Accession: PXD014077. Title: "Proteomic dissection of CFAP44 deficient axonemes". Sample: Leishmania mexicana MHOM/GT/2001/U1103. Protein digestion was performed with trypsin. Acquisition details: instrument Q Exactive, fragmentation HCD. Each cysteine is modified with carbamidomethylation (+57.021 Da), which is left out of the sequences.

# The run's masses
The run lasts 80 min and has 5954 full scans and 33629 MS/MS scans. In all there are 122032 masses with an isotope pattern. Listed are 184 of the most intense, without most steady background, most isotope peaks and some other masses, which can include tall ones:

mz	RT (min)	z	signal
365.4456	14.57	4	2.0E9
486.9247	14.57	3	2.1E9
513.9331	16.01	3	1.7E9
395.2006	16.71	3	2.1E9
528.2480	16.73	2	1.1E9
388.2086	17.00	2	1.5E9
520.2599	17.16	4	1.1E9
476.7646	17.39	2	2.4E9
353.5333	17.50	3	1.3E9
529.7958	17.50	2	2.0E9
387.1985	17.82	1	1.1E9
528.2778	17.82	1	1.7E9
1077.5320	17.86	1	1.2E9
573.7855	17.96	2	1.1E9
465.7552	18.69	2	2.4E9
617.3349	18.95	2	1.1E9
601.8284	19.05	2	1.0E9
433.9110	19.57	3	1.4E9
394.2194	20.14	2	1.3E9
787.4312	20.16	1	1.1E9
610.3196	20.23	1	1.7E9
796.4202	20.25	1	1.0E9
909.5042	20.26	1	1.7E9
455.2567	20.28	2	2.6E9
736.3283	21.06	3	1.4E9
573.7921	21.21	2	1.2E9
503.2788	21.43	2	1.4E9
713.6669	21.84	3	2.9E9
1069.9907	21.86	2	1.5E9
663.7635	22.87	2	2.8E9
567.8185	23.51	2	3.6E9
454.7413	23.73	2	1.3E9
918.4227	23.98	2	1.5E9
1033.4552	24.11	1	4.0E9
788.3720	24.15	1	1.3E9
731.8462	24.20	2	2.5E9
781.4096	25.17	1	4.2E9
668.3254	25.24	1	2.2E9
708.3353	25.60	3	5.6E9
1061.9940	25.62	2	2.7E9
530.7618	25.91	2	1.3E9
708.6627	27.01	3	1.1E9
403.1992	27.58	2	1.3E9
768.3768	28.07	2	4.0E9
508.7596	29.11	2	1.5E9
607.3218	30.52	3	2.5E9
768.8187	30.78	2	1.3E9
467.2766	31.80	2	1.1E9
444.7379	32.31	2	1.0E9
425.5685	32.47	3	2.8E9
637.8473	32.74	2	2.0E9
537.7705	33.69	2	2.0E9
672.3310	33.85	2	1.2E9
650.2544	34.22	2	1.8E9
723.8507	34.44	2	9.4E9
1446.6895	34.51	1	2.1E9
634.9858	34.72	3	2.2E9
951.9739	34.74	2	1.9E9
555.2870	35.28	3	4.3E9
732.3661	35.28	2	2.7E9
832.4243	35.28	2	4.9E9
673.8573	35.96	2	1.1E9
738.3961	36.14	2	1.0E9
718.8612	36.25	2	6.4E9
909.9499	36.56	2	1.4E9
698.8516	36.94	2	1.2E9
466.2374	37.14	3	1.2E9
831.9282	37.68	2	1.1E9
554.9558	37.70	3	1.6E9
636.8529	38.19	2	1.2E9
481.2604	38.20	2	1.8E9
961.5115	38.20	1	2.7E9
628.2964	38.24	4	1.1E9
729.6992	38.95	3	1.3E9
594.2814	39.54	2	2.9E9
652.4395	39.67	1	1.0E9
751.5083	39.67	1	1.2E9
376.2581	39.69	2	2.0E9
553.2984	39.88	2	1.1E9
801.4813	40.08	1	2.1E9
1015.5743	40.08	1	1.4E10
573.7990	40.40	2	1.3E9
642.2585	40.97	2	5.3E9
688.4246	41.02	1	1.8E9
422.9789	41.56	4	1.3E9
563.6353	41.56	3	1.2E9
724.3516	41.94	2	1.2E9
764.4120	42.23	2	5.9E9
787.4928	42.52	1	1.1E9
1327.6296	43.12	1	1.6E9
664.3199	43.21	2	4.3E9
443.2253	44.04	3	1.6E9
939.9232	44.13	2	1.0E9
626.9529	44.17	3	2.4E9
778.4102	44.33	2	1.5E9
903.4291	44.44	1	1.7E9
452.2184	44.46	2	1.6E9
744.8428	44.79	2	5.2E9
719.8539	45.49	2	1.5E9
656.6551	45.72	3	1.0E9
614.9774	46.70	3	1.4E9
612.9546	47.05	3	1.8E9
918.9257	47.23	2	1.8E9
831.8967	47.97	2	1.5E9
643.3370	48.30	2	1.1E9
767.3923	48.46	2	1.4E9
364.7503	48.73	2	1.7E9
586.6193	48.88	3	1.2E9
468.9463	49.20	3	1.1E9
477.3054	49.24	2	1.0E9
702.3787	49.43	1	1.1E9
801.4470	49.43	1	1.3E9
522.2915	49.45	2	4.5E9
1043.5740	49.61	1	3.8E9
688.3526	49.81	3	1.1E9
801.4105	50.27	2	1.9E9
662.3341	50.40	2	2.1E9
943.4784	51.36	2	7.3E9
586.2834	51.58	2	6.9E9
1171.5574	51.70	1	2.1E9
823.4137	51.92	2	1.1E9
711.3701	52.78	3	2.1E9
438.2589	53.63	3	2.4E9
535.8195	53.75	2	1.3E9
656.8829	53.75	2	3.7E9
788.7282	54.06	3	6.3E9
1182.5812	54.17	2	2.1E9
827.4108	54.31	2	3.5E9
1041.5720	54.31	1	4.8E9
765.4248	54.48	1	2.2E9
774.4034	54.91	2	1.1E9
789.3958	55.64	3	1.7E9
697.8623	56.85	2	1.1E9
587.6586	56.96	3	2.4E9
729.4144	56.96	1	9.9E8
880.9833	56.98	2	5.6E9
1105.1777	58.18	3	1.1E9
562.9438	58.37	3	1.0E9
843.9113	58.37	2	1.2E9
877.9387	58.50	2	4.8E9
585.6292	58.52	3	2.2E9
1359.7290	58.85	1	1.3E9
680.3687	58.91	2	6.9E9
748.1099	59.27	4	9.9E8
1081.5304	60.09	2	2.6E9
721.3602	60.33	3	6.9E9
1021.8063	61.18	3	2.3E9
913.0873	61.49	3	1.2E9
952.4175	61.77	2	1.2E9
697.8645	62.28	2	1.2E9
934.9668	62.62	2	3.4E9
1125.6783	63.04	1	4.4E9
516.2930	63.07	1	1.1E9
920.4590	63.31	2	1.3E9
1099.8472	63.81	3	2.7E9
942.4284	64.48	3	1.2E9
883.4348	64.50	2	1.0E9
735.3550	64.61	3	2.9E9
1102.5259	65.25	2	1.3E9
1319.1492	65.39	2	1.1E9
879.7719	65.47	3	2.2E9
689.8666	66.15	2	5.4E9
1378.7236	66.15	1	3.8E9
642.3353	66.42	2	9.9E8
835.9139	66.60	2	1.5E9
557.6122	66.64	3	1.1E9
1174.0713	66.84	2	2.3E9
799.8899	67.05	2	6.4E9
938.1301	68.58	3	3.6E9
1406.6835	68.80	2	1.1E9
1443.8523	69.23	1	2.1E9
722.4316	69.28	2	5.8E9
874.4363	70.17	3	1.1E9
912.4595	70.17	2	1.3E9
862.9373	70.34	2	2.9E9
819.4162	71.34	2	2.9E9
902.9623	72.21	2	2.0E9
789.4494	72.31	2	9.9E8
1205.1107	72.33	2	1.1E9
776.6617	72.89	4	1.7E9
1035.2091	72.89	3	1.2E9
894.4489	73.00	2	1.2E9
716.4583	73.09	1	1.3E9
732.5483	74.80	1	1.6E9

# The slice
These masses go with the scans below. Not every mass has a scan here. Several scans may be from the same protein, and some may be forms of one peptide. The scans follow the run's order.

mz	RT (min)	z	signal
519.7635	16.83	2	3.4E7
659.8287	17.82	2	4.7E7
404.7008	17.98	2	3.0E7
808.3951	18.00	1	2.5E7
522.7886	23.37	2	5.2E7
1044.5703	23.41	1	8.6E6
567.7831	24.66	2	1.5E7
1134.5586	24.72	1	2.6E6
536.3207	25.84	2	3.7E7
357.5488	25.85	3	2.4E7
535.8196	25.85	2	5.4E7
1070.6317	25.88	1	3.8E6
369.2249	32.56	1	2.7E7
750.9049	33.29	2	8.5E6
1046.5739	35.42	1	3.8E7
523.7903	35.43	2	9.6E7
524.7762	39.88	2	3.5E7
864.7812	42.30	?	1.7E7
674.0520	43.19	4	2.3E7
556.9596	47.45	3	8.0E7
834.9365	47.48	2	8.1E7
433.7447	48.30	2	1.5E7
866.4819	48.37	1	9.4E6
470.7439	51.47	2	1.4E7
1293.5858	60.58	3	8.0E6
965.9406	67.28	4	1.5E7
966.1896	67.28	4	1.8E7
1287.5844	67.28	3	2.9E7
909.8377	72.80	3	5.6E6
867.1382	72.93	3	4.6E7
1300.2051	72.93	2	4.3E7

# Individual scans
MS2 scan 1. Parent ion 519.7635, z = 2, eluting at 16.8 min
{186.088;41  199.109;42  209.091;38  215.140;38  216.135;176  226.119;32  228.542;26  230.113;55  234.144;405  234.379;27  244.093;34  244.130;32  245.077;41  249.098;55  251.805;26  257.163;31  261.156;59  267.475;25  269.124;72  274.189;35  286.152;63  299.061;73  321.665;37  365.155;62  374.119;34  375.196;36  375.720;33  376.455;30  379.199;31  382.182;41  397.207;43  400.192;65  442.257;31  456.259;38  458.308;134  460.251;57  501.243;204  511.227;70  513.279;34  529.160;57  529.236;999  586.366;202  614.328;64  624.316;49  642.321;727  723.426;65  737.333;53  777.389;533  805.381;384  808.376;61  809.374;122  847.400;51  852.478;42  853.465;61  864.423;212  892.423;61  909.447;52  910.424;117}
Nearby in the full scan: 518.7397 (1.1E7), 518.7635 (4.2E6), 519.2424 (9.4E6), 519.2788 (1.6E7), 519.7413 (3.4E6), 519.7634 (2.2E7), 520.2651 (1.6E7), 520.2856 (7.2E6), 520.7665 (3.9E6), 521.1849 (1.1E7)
Marked peaks: 234.144 = y2, 397.207 = y3, 286.152 = b2, 400.192 = b3, 529.236 = b4, 642.321 = b5, 321.665 = b5++, 805.381 = b6, 892.423 = b7, 216.135 = y2-H2O, 379.199 = y3-H2O, 269.124 = b2-NH3, 382.182 = b3-H2O, 511.227 = b4-H2O, 624.316 = b5-H2O, 501.243 = a4, 614.328 = a5, 777.389 = a6, 864.423 = a7, 244.093 = int NE, 513.279 = int RNEL
Peptide: ERNELYSK
Confidence: very strong

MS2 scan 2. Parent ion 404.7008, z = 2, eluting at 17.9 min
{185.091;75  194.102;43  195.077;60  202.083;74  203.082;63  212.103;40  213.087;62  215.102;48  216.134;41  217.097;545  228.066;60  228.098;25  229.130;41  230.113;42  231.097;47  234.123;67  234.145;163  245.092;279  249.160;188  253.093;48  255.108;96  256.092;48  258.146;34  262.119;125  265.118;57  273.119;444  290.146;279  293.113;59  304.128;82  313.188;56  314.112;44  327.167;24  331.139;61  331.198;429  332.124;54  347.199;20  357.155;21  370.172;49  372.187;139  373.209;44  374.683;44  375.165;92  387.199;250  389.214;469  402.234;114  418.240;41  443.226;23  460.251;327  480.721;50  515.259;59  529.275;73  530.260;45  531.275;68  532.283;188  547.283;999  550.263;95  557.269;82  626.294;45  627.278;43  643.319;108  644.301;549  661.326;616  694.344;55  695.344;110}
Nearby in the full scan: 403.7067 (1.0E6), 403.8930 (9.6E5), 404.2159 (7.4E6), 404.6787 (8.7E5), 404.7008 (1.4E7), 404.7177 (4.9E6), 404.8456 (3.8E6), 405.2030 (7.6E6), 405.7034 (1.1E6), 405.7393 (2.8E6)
Marked peaks: 290.146 = y2, 389.214 = y3, 460.251 = y4, 547.283 = y5, 661.326 = y6, 262.119 = b2, 273.119 = y2-NH3, 372.187 = y3-NH3, 443.226 = y4-NH3, 529.275 = y5-H2O, 530.260 = y5-NH3, 643.319 = y6-H2O, 644.301 = y6-NH3, 245.092 = b2-NH3, 331.139 = b3-H2O, 332.124 = b3-NH3, 234.123 = a2, 202.083 = int NS, 215.102 = int VD, 258.146 = int SAV
Peptide: FNSAVDR
Confidence: very strong
Further peaks fit a co-eluting peptide: IYEAPSK [z=2] - 234.145 = y2, 331.198 = y3, 402.234 = y4, 531.275 = y5, 694.344 = y6

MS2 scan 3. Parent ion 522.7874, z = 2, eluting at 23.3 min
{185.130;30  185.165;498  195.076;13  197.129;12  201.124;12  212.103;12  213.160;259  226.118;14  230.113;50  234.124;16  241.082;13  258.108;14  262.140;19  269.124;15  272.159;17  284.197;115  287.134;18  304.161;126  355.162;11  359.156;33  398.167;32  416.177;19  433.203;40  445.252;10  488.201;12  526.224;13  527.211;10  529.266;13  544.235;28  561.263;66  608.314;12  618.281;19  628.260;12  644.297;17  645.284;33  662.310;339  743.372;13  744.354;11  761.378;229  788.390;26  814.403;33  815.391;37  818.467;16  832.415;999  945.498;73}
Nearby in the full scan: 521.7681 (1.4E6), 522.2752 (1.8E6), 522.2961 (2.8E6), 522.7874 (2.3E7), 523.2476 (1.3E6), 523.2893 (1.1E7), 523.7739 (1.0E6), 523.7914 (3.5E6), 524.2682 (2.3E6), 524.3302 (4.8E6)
Marked peaks: 304.161 = y2, 433.203 = y3, 561.263 = y4, 662.310 = y5, 761.378 = y6, 832.415 = y7, 945.498 = y8, 213.160 = b2, 284.197 = b3, 287.134 = y2-NH3, 416.177 = y3-NH3, 544.235 = y4-NH3, 644.297 = y5-H2O, 645.284 = y5-NH3, 743.372 = y6-H2O, 744.354 = y6-NH3, 814.403 = y7-H2O, 815.391 = y7-NH3, 185.165 = a2, 185.130 = int IA, 201.124 = int VT, 212.103 = int TQ-H2O, 230.113 = int TQ, 258.108 = int QE, 272.159 = int AVT, 359.156 = int TQE, 488.201 = int TQEE
Peptide: VIAVTQEER
Confidence: very strong

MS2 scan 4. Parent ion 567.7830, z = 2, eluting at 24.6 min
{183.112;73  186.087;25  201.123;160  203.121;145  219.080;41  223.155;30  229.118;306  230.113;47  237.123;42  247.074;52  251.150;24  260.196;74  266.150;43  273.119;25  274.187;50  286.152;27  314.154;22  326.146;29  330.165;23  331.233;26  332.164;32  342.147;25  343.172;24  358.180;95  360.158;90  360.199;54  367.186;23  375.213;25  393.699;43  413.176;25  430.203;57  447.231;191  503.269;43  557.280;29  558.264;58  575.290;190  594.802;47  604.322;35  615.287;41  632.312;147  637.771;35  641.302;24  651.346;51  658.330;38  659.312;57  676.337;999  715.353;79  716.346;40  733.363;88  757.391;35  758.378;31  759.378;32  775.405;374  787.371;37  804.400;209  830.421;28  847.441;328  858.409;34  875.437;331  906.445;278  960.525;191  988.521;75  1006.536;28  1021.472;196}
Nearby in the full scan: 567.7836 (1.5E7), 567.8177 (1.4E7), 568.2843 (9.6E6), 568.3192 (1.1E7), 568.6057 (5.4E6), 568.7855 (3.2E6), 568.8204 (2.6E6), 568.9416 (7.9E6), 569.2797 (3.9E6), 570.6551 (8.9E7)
Marked peaks: 360.199 = y3, 447.231 = y4, 575.290 = y5, 676.337 = y6, 775.405 = y7, 906.445 = y8, 1021.472 = y9, 229.118 = b2, 360.158 = b3, 286.152 = y2-NH3, 343.172 = y3-NH3, 430.203 = y4-NH3, 557.280 = y5-H2O, 558.264 = y5-NH3, 658.330 = y6-H2O, 659.312 = y6-NH3, 757.391 = y7-H2O, 758.378 = y7-NH3, 342.147 = b3-H2O, 201.123 = a2, 332.164 = a3, 186.087 = int GQ, 219.080 = int DM-CO, 230.113 = int TQ, 247.074 = int DM, 273.119 = int QSG
Peptide: LDMVTQSGQR
Confidence: very strong
Further peaks fit a co-eluting peptide: RAFQETAALK [z=2] - 260.196 = y2, 331.233 = y3, 375.213 = b3, 503.269 = b4, 632.312 = b5, 733.363 = b6, 804.400 = b7, 875.437 = b8, 988.521 = b9

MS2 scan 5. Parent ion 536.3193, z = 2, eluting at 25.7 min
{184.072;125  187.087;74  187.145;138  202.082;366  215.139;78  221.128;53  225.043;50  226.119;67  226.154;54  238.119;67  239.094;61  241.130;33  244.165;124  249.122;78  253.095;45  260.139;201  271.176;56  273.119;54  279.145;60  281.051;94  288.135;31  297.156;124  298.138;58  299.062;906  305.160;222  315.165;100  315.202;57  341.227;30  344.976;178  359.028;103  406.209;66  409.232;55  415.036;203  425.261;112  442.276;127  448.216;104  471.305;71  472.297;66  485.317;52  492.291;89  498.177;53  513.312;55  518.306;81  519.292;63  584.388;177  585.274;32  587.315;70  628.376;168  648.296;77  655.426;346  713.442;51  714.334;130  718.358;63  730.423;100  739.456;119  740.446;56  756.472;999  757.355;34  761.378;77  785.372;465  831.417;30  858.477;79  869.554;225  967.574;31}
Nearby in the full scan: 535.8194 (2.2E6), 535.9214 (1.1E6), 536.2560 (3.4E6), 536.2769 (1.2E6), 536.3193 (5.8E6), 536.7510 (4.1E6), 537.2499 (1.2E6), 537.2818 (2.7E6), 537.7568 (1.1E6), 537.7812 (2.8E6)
Marked peaks: 244.165 = y2, 315.202 = y3, 471.305 = y4, 584.388 = y5, 655.426 = y6, 756.472 = y7, 869.554 = y8, 202.082 = b2, 315.165 = b3, 226.154 = y2-H2O, 184.072 = b2-H2O, 297.156 = b3-H2O, 298.138 = b3-NH3, 341.227 = int ALR, 442.276 = int TALR
Peptide: NSITALRAPK isolated at M+1
Confidence: very strong

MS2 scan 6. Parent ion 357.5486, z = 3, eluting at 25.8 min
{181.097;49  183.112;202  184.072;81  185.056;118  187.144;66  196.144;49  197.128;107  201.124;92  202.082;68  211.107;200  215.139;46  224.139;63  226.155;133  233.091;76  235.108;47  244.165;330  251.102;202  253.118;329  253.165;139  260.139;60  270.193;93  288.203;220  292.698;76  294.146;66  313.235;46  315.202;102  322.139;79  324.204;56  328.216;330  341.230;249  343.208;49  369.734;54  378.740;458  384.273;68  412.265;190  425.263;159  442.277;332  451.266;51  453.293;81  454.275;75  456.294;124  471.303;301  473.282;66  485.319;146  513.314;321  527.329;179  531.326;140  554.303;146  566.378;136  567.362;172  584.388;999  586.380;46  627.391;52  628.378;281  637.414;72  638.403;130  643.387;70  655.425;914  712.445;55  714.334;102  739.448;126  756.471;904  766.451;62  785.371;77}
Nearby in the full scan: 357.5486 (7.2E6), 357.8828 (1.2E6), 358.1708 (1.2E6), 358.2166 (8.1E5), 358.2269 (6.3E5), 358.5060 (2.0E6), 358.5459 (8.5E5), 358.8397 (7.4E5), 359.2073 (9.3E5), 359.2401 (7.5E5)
Marked peaks: 244.165 = y2, 315.202 = y3, 471.303 = y4, 584.388 = y5, 292.698 = y5++, 655.425 = y6, 328.216 = y6++, 756.471 = y7, 378.740 = y7++, 202.082 = b2, 226.155 = y2-H2O, 453.293 = y4-H2O, 454.275 = y4-NH3, 567.362 = y5-NH3, 638.403 = y6-NH3, 739.448 = y7-NH3, 369.734 = y7-H2O++, 184.072 = b2-H2O, 185.056 = b2-NH3, 183.112 = int SI-H2O, 187.144 = int IT-CO, 197.128 = int IT-H2O, 201.124 = int SI, 215.139 = int IT, 270.193 = int LR, 341.230 = int ALR, 412.265 = int ALRA, 442.277 = int TALR
Peptide: NSITALRAPK
Confidence: very strong

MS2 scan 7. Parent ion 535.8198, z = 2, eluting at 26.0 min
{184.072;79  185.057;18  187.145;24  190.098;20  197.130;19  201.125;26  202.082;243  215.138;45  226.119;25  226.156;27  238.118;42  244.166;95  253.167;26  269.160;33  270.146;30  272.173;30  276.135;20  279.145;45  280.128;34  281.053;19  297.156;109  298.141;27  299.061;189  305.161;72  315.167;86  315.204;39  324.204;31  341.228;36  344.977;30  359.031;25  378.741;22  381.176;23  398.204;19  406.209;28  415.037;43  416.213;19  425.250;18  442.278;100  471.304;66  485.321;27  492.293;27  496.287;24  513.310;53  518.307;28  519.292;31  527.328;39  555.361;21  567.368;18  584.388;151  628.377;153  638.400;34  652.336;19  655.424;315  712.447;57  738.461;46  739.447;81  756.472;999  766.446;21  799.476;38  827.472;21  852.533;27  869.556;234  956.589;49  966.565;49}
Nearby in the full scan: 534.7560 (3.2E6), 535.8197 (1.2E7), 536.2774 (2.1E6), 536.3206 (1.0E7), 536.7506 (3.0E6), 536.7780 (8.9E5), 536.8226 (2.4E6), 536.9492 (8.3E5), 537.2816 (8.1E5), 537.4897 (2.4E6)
The same neutral mass as scan 6, at another charge and at about the same time. Shared peaks include scan 6's b2, y2, y3, y4, y5, y6, y7 and y7++.
Marked peaks: 244.166 = y2, 315.204 = y3, 471.304 = y4, 584.388 = y5, 655.424 = y6, 756.472 = y7, 378.741 = y7++, 869.556 = y8, 956.589 = y9, 202.082 = b2, 315.167 = b3, 416.213 = b4, 827.472 = b8, 226.156 = y2-H2O, 638.400 = y6-NH3, 738.461 = y7-H2O, 739.447 = y7-NH3, 852.533 = y8-NH3, 184.072 = b2-H2O, 185.057 = b2-NH3, 297.156 = b3-H2O, 298.141 = b3-NH3, 398.204 = b4-H2O, 799.476 = a8, 187.145 = int IT-CO, 197.130 = int IT-H2O, 201.125 = int SI, 215.138 = int IT, 341.228 = int ALR, 442.278 = int TALR
Peptide: NSITALRAPK
Confidence: very strong

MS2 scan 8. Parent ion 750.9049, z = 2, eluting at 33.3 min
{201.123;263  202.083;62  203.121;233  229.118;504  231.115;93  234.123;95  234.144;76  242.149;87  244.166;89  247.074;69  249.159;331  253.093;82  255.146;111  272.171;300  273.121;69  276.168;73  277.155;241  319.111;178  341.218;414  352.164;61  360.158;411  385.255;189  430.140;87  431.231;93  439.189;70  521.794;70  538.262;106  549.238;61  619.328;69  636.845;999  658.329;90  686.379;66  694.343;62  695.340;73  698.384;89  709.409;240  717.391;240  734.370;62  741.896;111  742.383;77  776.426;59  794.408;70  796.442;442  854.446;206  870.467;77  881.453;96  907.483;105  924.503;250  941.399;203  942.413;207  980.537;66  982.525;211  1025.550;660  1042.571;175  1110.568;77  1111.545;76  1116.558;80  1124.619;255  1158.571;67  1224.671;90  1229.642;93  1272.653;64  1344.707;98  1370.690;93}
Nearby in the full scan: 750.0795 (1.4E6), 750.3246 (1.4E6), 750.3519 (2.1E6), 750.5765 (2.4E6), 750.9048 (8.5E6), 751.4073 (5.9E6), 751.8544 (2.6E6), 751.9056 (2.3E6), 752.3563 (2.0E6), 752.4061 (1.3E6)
Compared with scan 4, the neutral mass is about 366.24 Da heavier. Recurring here: scan 4's b2 and b3. Shifted by that mass: that scan's y6 to 1042.571 (y9 here).
Marked peaks: 272.171 = y2, 385.255 = y3, 1042.571 = y9, 521.794 = y9++, 636.845 = y11++, 229.118 = b2, 360.158 = b3, 255.146 = y2-NH3, 709.409 = y6-NH3, 796.442 = y7-NH3, 924.503 = y8-NH3, 1025.550 = y9-NH3, 1124.619 = y10-NH3, 1370.690 = y12-NH3, 201.123 = a2, 741.896 = p-H2O++, 742.383 = p-NH3++, 203.121 = int MV-CO, 231.115 = int MV, 247.074 = int DM, 273.121 = int QSG
Peptide: LDMVTQSGQRLPR
Confidence: strong

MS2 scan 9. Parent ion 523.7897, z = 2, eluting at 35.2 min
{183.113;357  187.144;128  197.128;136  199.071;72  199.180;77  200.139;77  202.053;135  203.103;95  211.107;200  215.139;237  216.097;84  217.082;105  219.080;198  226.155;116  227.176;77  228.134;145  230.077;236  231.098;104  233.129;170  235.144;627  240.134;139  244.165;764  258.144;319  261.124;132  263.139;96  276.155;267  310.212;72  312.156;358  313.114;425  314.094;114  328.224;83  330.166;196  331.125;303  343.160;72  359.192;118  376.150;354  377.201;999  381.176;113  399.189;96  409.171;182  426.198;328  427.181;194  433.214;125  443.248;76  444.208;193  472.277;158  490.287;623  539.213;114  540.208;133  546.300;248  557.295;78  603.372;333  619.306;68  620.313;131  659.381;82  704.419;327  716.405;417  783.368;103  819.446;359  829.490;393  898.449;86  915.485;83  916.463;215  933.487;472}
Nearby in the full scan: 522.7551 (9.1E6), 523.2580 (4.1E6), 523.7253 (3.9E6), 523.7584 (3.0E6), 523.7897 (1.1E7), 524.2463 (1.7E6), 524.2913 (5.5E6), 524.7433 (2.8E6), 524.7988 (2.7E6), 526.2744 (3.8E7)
Marked peaks: 276.155 = y2, 377.201 = y3, 490.287 = y4, 603.372 = y5, 704.419 = y6, 819.446 = y7, 933.487 = y8, 228.134 = b2, 343.160 = b3, 444.208 = b4, 557.295 = b5, 258.144 = y2-H2O, 359.192 = y3-H2O, 472.277 = y4-H2O, 915.485 = y8-H2O, 916.463 = y8-NH3, 211.107 = b2-NH3, 426.198 = b4-H2O, 427.181 = b4-NH3, 200.139 = a2, 310.212 = int TLL-H2O, 312.156 = int DTL-H2O, 313.114 = int NDT-H2O, 328.224 = int TLL, 330.166 = int DTL, 331.125 = int NDT, 443.248 = int DTLL
Peptide: INDTLLTEK
Confidence: very strong

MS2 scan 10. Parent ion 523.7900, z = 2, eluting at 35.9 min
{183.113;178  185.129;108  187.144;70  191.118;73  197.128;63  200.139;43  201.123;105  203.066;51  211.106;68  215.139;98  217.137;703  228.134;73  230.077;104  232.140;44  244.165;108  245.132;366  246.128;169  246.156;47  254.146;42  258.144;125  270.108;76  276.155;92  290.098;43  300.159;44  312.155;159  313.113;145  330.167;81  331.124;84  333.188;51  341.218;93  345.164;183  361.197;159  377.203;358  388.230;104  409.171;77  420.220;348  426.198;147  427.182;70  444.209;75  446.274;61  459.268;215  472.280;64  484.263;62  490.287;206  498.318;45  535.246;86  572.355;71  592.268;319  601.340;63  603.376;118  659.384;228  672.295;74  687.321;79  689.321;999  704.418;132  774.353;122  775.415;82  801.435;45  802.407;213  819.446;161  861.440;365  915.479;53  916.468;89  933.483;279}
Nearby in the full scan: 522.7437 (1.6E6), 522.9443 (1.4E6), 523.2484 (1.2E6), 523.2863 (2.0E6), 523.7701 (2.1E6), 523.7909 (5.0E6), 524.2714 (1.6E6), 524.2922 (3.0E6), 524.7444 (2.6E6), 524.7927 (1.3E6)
The same precursor as scan 9. The peaks in common include scan 9's b4, y2, y3, y4, y5, y6, y7 and y8.
Marked peaks: 276.155 = y2, 377.203 = y3, 490.287 = y4, 603.376 = y5, 704.418 = y6, 819.446 = y7, 933.483 = y8, 228.134 = b2, 444.209 = b4, 258.144 = y2-H2O, 472.280 = y4-H2O, 801.435 = y7-H2O, 915.479 = y8-H2O, 916.468 = y8-NH3, 211.106 = b2-NH3, 426.198 = b4-H2O, 427.182 = b4-NH3, 200.139 = a2, 312.155 = int DTL-H2O, 313.113 = int NDT-H2O, 330.167 = int DTL, 331.124 = int NDT
Peptide: INDTLLTEK
Confidence: very strong
Further peaks fit a co-eluting peptide: IMLPGDSTGR [z=2] - 232.140 = y2, 245.132 = b2, 333.188 = y3, 420.220 = y4, 535.246 = y5, 592.268 = y6, 689.321 = y7, 802.407 = y8

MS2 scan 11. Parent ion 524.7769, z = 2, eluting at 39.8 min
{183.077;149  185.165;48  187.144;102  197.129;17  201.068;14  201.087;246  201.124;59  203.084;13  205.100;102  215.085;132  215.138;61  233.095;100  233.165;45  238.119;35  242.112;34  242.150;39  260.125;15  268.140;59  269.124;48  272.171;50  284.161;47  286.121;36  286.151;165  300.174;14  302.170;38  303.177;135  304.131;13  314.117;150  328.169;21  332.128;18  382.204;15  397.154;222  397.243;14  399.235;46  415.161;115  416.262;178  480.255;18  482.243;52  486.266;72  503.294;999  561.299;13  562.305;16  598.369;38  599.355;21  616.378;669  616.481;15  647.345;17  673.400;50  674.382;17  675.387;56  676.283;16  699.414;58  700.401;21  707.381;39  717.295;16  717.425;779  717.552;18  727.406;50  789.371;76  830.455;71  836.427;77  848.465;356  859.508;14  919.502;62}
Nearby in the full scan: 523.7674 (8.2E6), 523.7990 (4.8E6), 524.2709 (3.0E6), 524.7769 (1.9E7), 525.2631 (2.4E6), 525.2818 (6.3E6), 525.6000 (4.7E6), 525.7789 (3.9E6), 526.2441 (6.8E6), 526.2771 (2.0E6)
Marked peaks: 303.177 = y2, 416.262 = y3, 503.294 = y4, 616.378 = y5, 717.425 = y6, 848.465 = y7, 919.502 = y8, 201.087 = b2, 332.128 = b3, 286.151 = y2-NH3, 399.235 = y3-NH3, 486.266 = y4-NH3, 598.369 = y5-H2O, 599.355 = y5-NH3, 699.414 = y6-H2O, 700.401 = y6-NH3, 830.455 = y7-H2O, 183.077 = b2-H2O, 314.117 = b3-H2O, 415.161 = b4-H2O, 304.131 = a3, 187.144 = int TL-CO, 197.129 = int TL-H2O, 201.124 = int LS, 203.084 = int AM, 205.100 = int MT-CO, 215.085 = int MT-H2O, 215.138 = int TL, 233.095 = int MT, 242.150 = int LQ, 284.161 = int TLS-H2O, 302.170 = int TLS
Peptide: EAMTLSLQR
Confidence: very strong

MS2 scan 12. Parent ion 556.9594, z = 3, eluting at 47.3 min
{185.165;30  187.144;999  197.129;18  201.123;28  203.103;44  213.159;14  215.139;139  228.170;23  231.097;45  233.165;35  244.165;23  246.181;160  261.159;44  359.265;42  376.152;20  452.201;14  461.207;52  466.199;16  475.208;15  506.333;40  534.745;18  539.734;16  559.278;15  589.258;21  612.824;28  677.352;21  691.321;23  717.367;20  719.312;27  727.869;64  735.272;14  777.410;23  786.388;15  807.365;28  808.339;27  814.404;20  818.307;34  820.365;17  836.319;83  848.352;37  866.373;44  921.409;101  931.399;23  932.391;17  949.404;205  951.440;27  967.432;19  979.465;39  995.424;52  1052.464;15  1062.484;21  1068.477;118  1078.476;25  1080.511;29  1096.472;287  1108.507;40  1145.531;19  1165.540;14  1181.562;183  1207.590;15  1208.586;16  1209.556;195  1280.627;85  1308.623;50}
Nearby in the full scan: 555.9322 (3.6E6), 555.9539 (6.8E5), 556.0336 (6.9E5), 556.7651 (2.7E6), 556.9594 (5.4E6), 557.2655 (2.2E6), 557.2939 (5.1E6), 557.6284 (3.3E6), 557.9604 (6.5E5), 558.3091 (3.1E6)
Marked peaks: 246.181 = y2, 359.265 = y3, 506.333 = y4, 612.824 = y10++, 727.869 = y12++, 215.139 = b2, 228.170 = y2-H2O, 197.129 = b2-H2O, 1145.531 = b10-H2O, 187.144 = a2
Peptide: TLTESDRCSIFLVK
Confidence: strong

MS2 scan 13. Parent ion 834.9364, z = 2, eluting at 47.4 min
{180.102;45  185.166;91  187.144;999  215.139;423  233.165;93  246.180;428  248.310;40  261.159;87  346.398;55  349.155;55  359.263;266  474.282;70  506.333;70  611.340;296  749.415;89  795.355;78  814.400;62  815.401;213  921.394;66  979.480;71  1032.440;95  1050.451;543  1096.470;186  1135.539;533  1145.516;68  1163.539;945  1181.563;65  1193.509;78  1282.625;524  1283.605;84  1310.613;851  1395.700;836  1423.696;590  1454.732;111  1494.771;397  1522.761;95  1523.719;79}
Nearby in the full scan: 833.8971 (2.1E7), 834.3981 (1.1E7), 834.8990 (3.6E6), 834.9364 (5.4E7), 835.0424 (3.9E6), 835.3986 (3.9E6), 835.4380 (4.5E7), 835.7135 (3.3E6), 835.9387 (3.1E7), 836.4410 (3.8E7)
The same neutral mass as scan 12, in a different charge state and at about the same time. Shared peaks include that scan's b2, y2, y3 and y4.
Marked peaks: 246.180 = y2, 359.263 = y3, 506.333 = y4, 1454.732 = y12, 215.139 = b2, 1050.451 = b9, 1163.539 = b10, 1310.613 = b11, 1423.696 = b12, 1522.761 = b13, 1032.440 = b9-H2O, 1145.516 = b10-H2O, 187.144 = a2, 1135.539 = a10, 1395.700 = a12, 1494.771 = a13, 233.165 = int IF-CO, 261.159 = int IF
Peptide: TLTESDRCSIFLVK
Confidence: strong

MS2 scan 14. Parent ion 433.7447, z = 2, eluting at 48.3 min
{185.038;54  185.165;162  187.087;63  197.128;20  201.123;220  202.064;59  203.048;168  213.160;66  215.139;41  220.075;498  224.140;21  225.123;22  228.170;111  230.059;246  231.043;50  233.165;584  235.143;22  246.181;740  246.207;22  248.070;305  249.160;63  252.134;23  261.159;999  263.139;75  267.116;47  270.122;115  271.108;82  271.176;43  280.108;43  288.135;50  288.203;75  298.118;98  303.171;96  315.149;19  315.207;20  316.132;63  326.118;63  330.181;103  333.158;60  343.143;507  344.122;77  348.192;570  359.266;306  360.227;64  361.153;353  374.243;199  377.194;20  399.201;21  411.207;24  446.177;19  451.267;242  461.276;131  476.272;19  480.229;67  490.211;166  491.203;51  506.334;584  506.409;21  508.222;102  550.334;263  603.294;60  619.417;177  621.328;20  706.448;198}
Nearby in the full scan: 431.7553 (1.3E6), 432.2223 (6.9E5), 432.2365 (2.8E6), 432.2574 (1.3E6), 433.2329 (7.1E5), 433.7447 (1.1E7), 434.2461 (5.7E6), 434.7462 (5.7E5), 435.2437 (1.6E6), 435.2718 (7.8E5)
Relative to scan 12, this peptide measures about 802.38 Da lighter. Recurring here: scan 12's y2, y3 and y4.
Marked peaks: 246.181 = y2, 359.266 = y3, 506.334 = y4, 619.417 = y5, 706.448 = y6, 248.070 = b2, 361.153 = b3, 508.222 = b4, 228.170 = y2-H2O, 230.059 = b2-H2O, 343.143 = b3-H2O, 490.211 = b4-H2O, 603.294 = b5-H2O, 220.075 = a2, 333.158 = a3, 480.229 = a4, 185.165 = int LV-CO, 201.123 = int SI, 213.160 = int LV, 233.165 = int IF-CO, 261.159 = int IF, 330.181 = int SIF-H2O, 348.192 = int SIF, 360.227 = int FLV, 374.243 = int IFL, 461.276 = int SIFL
Peptide: CSIFLVK
Confidence: very strong

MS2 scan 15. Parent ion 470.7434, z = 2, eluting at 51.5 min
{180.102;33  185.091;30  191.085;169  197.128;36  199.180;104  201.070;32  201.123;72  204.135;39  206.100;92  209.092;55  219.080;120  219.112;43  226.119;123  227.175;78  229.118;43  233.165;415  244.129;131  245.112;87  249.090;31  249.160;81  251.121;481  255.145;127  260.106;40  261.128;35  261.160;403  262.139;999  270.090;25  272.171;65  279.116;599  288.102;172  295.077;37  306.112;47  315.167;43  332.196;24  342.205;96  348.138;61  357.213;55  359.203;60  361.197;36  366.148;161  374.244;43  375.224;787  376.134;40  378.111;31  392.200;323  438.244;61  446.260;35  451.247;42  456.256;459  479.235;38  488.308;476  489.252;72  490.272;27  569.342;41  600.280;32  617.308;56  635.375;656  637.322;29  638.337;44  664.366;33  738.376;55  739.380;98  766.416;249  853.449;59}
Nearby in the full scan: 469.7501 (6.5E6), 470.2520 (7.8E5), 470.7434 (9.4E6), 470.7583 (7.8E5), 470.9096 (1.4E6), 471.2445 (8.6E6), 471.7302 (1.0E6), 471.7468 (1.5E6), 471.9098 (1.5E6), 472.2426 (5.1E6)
Marked peaks: 262.139 = y2, 375.224 = y3, 488.308 = y4, 635.375 = y5, 766.416 = y6, 853.449 = y7, 306.112 = b3, 244.129 = y2-H2O, 245.112 = y2-NH3, 357.213 = y3-H2O, 288.102 = b3-H2O, 191.085 = int SM-CO, 199.180 = int LL-CO, 201.070 = int SM-H2O, 201.123 = int LD-CO, 219.080 = int SM, 227.175 = int LL, 229.118 = int LD, 233.165 = int FL-CO, 251.121 = int MF-CO, 261.160 = int FL, 279.116 = int MF, 348.138 = int SMF-H2O, 366.148 = int SMF, 374.244 = int FLL, 392.200 = int MFL, 479.235 = int SMFL
Peptide: SSMFLLDK
Confidence: very strong

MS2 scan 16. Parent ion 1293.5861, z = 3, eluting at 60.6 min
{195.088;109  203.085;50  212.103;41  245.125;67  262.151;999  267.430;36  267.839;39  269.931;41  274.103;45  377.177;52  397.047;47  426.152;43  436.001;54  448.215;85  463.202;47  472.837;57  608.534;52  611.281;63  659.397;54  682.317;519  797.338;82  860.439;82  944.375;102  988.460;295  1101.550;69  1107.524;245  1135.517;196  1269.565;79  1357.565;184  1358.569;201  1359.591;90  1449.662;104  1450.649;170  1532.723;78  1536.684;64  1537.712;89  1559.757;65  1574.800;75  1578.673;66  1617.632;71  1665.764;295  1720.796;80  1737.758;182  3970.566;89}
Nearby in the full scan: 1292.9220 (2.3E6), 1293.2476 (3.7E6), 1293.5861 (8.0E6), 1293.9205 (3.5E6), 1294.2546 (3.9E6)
Marked peaks: 262.151 = y2, 377.177 = y3, 448.215 = y4, 611.281 = y5, 682.317 = y6, 797.338 = y7, 944.375 = y8, 1357.565 = y12, 203.085 = b2, 988.460 = b9, 1135.517 = b10, 245.125 = y2-NH3, 1449.662 = y14-CH4SO, 1536.684 = y15-CH4SO, 1107.524 = a10, 274.103 = int ADS, 1358.569 = y12 iso1
Peptide: MADSANEIRFPCGQGIAGTVAESGVGENIM(ox)DAYADSR isolated at M+3
Confidence: moderate
Could also be: MADSANEIRFPCGQ(deam)GIAGTVAESGVGENIM(ox)DAYADSR isolated at M+2 (very weak)

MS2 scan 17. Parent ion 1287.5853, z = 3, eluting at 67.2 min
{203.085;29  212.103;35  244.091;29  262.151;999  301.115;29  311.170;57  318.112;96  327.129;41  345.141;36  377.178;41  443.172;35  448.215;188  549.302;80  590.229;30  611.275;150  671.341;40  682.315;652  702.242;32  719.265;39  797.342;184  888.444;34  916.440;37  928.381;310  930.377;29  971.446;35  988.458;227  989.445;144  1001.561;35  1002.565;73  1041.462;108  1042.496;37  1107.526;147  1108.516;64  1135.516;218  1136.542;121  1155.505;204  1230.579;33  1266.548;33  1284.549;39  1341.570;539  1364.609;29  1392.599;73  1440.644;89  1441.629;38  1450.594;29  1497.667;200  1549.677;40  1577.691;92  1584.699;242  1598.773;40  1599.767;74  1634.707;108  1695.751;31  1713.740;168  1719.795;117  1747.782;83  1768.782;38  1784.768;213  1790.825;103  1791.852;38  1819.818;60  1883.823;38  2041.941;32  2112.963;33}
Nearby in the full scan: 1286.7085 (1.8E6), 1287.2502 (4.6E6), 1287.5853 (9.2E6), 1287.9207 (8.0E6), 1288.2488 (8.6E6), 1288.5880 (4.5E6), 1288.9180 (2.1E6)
Marked peaks: 262.151 = y2, 377.178 = y3, 448.215 = y4, 611.275 = y5, 682.315 = y6, 797.342 = y7, 928.381 = y8, 1041.462 = y9, 1155.505 = y10, 1284.549 = y11, 1341.570 = y12, 1440.644 = y13, 1497.667 = y14, 1584.699 = y15, 1713.740 = y16, 1784.768 = y17, 1883.823 = y18, 2041.941 = y20, 2112.963 = y21, 203.085 = b2, 318.112 = b3, 590.229 = b6, 719.265 = b7, 988.458 = b9, 1135.516 = b10, 1392.599 = b12, 1577.691 = b14, 1634.707 = b15, 1747.782 = b16, 1266.548 = y11-H2O, 1695.751 = y16-H2O, 1719.795 = y33-NH3++, 702.242 = b7-NH3, 1107.526 = a10, 1364.609 = a12, 1549.677 = a14, 244.091 = int NE, 301.115 = int GEN, 345.141 = int ADSA, 443.172 = int PCGQ
Peptide: MADSANEIRFPCGQGIAGTVAESGVGENIMDAYADSR isolated at M+1
Confidence: very strong

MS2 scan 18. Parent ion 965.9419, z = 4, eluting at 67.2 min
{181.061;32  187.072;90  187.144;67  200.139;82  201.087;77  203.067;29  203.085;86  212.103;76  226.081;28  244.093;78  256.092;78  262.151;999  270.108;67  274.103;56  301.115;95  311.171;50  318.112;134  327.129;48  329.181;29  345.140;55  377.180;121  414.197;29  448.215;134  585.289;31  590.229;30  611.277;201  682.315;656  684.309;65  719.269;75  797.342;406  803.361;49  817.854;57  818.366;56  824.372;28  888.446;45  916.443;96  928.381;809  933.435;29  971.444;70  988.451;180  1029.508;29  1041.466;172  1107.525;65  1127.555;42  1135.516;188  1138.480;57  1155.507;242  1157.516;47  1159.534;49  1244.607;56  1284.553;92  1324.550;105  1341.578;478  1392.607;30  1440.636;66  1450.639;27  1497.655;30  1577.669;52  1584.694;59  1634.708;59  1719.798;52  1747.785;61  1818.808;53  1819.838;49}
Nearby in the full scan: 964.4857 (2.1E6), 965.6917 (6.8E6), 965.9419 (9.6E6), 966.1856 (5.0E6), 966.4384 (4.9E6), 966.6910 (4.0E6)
Marked peaks: 262.151 = y2, 377.180 = y3, 448.215 = y4, 611.277 = y5, 682.315 = y6, 797.342 = y7, 928.381 = y8, 1041.466 = y9, 1155.507 = y10, 1284.553 = y11, 1341.578 = y12, 1440.636 = y13, 1497.655 = y14, 1584.694 = y15, 203.085 = b2, 318.112 = b3, 590.229 = b6, 719.269 = b7, 988.451 = b9, 1135.516 = b10, 1392.607 = b12, 1577.669 = b14, 1634.708 = b15, 817.854 = b15++, 1747.785 = b16, 1818.808 = b17, 1138.480 = y10-NH3, 1324.550 = y12-NH3, 1719.798 = y33-NH3++, 1107.525 = a10, 187.072 = int AD, 201.087 = int AE, 203.067 = int DS, 226.081 = int NE-H2O, 244.093 = int NE, 256.092 = int ADS-H2O, 274.103 = int ADS, 301.115 = int GEN, 329.181 = int AGTV, 345.140 = int ADSA, 414.197 = int GENI
Peptide: MADSANEIRFPCGQGIAGTVAESGVGENIMDAYADSR isolated at M+1
Confidence: very strong

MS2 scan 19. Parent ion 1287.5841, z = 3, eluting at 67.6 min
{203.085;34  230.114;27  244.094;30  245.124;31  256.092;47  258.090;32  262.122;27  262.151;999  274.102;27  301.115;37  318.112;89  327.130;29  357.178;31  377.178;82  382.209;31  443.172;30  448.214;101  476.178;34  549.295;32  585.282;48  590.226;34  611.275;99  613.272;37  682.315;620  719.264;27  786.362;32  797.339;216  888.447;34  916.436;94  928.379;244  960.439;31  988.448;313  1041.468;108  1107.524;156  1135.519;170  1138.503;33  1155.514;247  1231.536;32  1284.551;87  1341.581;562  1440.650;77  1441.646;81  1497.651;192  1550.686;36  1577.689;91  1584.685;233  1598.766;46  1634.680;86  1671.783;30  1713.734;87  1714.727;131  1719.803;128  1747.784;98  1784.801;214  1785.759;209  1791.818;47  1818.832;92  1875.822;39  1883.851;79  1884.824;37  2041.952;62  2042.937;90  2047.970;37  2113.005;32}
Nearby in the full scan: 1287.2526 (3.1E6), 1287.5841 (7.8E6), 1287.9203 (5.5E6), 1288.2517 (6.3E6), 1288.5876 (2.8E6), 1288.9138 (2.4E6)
Marked peaks: 262.151 = y2, 377.178 = y3, 448.214 = y4, 611.275 = y5, 682.315 = y6, 797.339 = y7, 928.379 = y8, 1041.468 = y9, 1155.514 = y10, 1284.551 = y11, 1341.581 = y12, 1440.650 = y13, 1497.651 = y14, 1584.685 = y15, 1713.734 = y16, 1784.801 = y17, 1883.851 = y18, 2041.952 = y20, 203.085 = b2, 318.112 = b3, 476.178 = b5, 590.226 = b6, 719.264 = b7, 988.448 = b9, 1135.519 = b10, 1577.689 = b14, 1634.680 = b15, 1747.784 = b16, 1818.832 = b17, 1875.822 = b18, 1138.503 = b22++, 245.124 = y2-NH3, 1719.803 = y33-NH3++, 1107.524 = a10, 230.114 = int AGT, 244.094 = int NE, 256.092 = int ADS-H2O, 258.090 = int PC, 274.102 = int ADS, 301.115 = int GEN, 357.178 = int NEI, 443.172 = int PCGQ, 613.272 = int PCGQGI, 1441.646 = y13 iso1, 1714.727 = y16 iso1
Peptide: MADSANEIRFPCGQGIAGTVAESGVGENIMDAYADSR isolated at M+1
Confidence: very strong

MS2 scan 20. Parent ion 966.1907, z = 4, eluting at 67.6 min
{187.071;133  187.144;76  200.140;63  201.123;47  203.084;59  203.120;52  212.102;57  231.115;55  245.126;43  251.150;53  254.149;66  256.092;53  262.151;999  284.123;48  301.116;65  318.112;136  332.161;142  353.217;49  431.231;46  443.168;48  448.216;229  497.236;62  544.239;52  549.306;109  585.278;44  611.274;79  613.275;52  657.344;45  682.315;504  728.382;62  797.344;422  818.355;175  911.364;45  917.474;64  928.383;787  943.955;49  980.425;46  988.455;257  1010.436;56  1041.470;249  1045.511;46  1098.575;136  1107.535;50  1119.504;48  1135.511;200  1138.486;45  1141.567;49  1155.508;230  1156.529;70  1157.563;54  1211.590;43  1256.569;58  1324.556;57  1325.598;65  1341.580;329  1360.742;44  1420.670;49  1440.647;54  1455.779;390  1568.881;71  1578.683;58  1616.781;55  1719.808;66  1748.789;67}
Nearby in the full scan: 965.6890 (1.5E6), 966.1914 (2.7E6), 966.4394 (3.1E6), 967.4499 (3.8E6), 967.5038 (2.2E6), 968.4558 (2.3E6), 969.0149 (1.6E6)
Marked peaks: 262.151 = y2, 448.216 = y4, 611.274 = y5, 682.315 = y6, 797.344 = y7, 928.383 = y8, 1041.470 = y9, 1155.508 = y10, 1341.580 = y12, 1440.647 = y13, 203.084 = b2, 318.112 = b3, 988.455 = b9, 1135.511 = b10, 245.126 = y2-NH3, 911.364 = y8-NH3, 1138.486 = y10-NH3, 1324.556 = y12-NH3, 1719.808 = y33-NH3++, 980.425 = b19-NH3++, 187.071 = int AD, 201.123 = int TV, 301.116 = int GEN, 443.168 = int PCGQ, 613.275 = int PCGQGI
Peptide: MADSANEIRFPCGQGIAGTVAESGVGENIMDAYADSR isolated at M+2
Confidence: weak
Could also be: MADSANEIRFPCGQ(deam)GIAGTVAESGVGENIMDAYADSR isolated at M+1 (very weak)

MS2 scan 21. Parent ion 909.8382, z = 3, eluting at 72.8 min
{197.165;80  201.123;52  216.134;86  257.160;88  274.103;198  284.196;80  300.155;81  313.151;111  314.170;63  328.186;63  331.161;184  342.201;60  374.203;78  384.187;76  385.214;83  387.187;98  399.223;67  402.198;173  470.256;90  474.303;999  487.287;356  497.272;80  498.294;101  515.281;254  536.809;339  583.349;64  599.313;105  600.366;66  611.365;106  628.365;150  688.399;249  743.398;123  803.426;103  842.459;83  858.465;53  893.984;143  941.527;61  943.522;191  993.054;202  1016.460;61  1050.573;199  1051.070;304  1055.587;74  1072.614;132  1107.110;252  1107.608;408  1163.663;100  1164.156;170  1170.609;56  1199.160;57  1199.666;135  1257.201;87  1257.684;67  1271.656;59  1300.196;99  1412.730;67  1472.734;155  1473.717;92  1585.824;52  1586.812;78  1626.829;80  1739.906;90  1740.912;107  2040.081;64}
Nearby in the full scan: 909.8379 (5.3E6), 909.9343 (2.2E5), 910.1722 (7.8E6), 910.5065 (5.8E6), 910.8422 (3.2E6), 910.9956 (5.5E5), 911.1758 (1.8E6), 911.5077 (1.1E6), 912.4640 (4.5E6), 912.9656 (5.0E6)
Marked peaks: 474.303 = y4, 688.399 = y6, 803.426 = y7, 1072.614 = y9, 536.809 = y9++, 858.465 = y15++, 893.984 = y16++, 943.522 = y17++, 993.054 = y18++, 1050.573 = y19++, 1107.110 = y20++, 1163.663 = y21++, 1199.160 = y22++, 1300.196 = y24++, 216.134 = b2, 331.161 = b3, 402.198 = b4, 515.281 = b5, 628.365 = b6, 743.398 = b7, 842.459 = b8, 941.527 = b9, 2040.081 = b19, 257.160 = y2-NH3, 1055.587 = y9-NH3, 1170.609 = y10-NH3, 1271.656 = y11-NH3, 1472.734 = y13-NH3, 1585.824 = y14-NH3, 313.151 = b3-H2O, 384.187 = b4-H2O, 497.272 = b5-H2O, 611.365 = b12-NH3++, 374.203 = a4, 487.287 = a5, 201.123 = int LS, 274.103 = int SDA, 284.196 = int VAL, 300.155 = int DAI, 314.170 = int DVV, 328.186 = int LDV, 342.201 = int ILD, 387.187 = int SDAI, 1051.070 = y19++ iso1, 1107.608 = y20++ iso1, 1164.156 = y21++ iso1, 1199.666 = y22++ iso1
Peptide: KSDAILDVVALLSNTDIRDVDSIVR
Confidence: very strong

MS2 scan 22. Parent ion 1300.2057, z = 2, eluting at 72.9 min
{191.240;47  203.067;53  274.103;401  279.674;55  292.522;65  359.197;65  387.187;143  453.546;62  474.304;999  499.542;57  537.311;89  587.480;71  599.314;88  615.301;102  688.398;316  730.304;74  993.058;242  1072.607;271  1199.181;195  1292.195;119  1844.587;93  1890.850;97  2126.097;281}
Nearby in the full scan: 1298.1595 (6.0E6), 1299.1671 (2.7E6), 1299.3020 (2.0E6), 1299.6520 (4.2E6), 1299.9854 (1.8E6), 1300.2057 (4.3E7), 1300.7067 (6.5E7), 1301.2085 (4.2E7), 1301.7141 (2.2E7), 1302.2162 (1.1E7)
Against scan 21, this peptide measures about 128.10 Da lighter. Recurring here: that scan's y4, y6, y9, y18++ and y22++. Shifted by that mass: scan 21's b3 to 203.067 (b2 here), b4 to 274.103 (b3 here), b5 to 387.187 (b4 here), b7 to 615.301 (b6 here).
Marked peaks: 474.304 = y4, 688.398 = y6, 1072.607 = y9, 993.058 = y18++, 1199.181 = y22++, 203.067 = b2, 274.103 = b3, 387.187 = b4, 615.301 = b6, 2126.097 = b20
Peptide: SDAILDVVALLSNTDIRDVDSIVR
Confidence: strong

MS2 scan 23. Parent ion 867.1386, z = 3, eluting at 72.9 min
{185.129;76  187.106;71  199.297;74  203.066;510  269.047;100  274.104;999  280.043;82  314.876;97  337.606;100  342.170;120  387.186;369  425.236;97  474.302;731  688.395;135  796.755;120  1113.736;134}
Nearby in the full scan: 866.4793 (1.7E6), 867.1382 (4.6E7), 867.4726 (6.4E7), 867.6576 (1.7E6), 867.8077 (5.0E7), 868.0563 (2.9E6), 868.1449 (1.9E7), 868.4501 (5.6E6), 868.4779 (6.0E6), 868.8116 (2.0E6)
Same neutral mass as scan 22, in a different charge state and at about the same time. Shared peaks include that scan's b2, b3, b4, y4 and y6.
Marked peaks: 474.302 = y4, 688.395 = y6, 203.066 = b2, 274.104 = b3, 387.186 = b4, 185.129 = int AI
Peptide: SDAILDVVALLSNTDIRDVDSIVR
Confidence: weak

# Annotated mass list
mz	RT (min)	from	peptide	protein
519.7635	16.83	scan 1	ERNELYSK	Phosphodiesterase (E9AQE5)
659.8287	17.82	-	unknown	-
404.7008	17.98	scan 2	FNSAVDR	Phosphodiesterase (E9AQE5)
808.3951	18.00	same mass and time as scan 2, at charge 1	FNSAVDR	Phosphodiesterase (E9AQE5)
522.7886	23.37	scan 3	VIAVTQEER	Phosphodiesterase (E9AQE5)
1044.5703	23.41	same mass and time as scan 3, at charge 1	VIAVTQEER	Phosphodiesterase (E9AQE5)
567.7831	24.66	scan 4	LDMVTQSGQR	Phosphodiesterase (E9AQE5)
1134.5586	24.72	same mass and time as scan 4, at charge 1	LDMVTQSGQR	Phosphodiesterase (E9AQE5)
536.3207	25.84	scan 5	NSITALRAPK isolated at M+1	Phosphodiesterase (E9AQE5)
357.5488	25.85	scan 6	NSITALRAPK	Phosphodiesterase (E9AQE5)
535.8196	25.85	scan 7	NSITALRAPK	Phosphodiesterase (E9AQE5)
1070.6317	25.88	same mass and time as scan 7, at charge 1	NSITALRAPK	Phosphodiesterase (E9AQE5)
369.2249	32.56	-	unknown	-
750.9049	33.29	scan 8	LDMVTQSGQRLPR	Phosphodiesterase (E9AQE5)
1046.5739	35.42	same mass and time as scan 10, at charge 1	INDTLLTEK	Phosphodiesterase (E9AQE5)
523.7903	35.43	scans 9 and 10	INDTLLTEK	Phosphodiesterase (E9AQE5)
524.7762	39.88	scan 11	EAMTLSLQR	Phosphodiesterase (E9AQE5)
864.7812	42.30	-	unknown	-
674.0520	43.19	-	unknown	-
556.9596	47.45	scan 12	TLTESDRCSIFLVK	Phosphodiesterase (E9AQE5)
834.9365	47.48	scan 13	TLTESDRCSIFLVK	Phosphodiesterase (E9AQE5)
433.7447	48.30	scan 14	CSIFLVK	Phosphodiesterase (E9AQE5)
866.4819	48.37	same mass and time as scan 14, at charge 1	CSIFLVK	Phosphodiesterase (E9AQE5)
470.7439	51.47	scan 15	SSMFLLDK	Phosphodiesterase (E9AQE5)
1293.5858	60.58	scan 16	MADSANEIRFPCGQGIAGTVAESGVGENIM(ox)DAYADSR isolated at M+3 (uncertain)	Phosphodiesterase (E9AQE5)
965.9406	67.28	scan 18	MADSANEIRFPCGQGIAGTVAESGVGENIMDAYADSR isolated at M+1	Phosphodiesterase (E9AQE5)
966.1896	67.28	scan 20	MADSANEIRFPCGQGIAGTVAESGVGENIMDAYADSR isolated at M+2 (uncertain)	Phosphodiesterase (E9AQE5)
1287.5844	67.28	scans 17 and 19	MADSANEIRFPCGQGIAGTVAESGVGENIMDAYADSR isolated at M+1	Phosphodiesterase (E9AQE5)
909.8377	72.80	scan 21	KSDAILDVVALLSNTDIRDVDSIVR	Phosphodiesterase (E9AQE5)
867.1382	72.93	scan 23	SDAILDVVALLSNTDIRDVDSIVR (uncertain)	Phosphodiesterase (E9AQE5), if the peptide is right
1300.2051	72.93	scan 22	SDAILDVVALLSNTDIRDVDSIVR	Phosphodiesterase (E9AQE5)

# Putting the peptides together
- Scans 1, 2, 3, 4, 5, 6, 7, 8, 9, 10, 11, 12, 13, 14, 15, 16, 17, 18, 19, 20, 21 and 22: 14 peptides of Phosphodiesterase (LMXM_15_1481, E9AQE5). These scans cover residues 262-275, 356-368, 394-402, 404-428, 443-502, 575-593 and 597-605 of its 940 residues. Scan 23 may belong here too.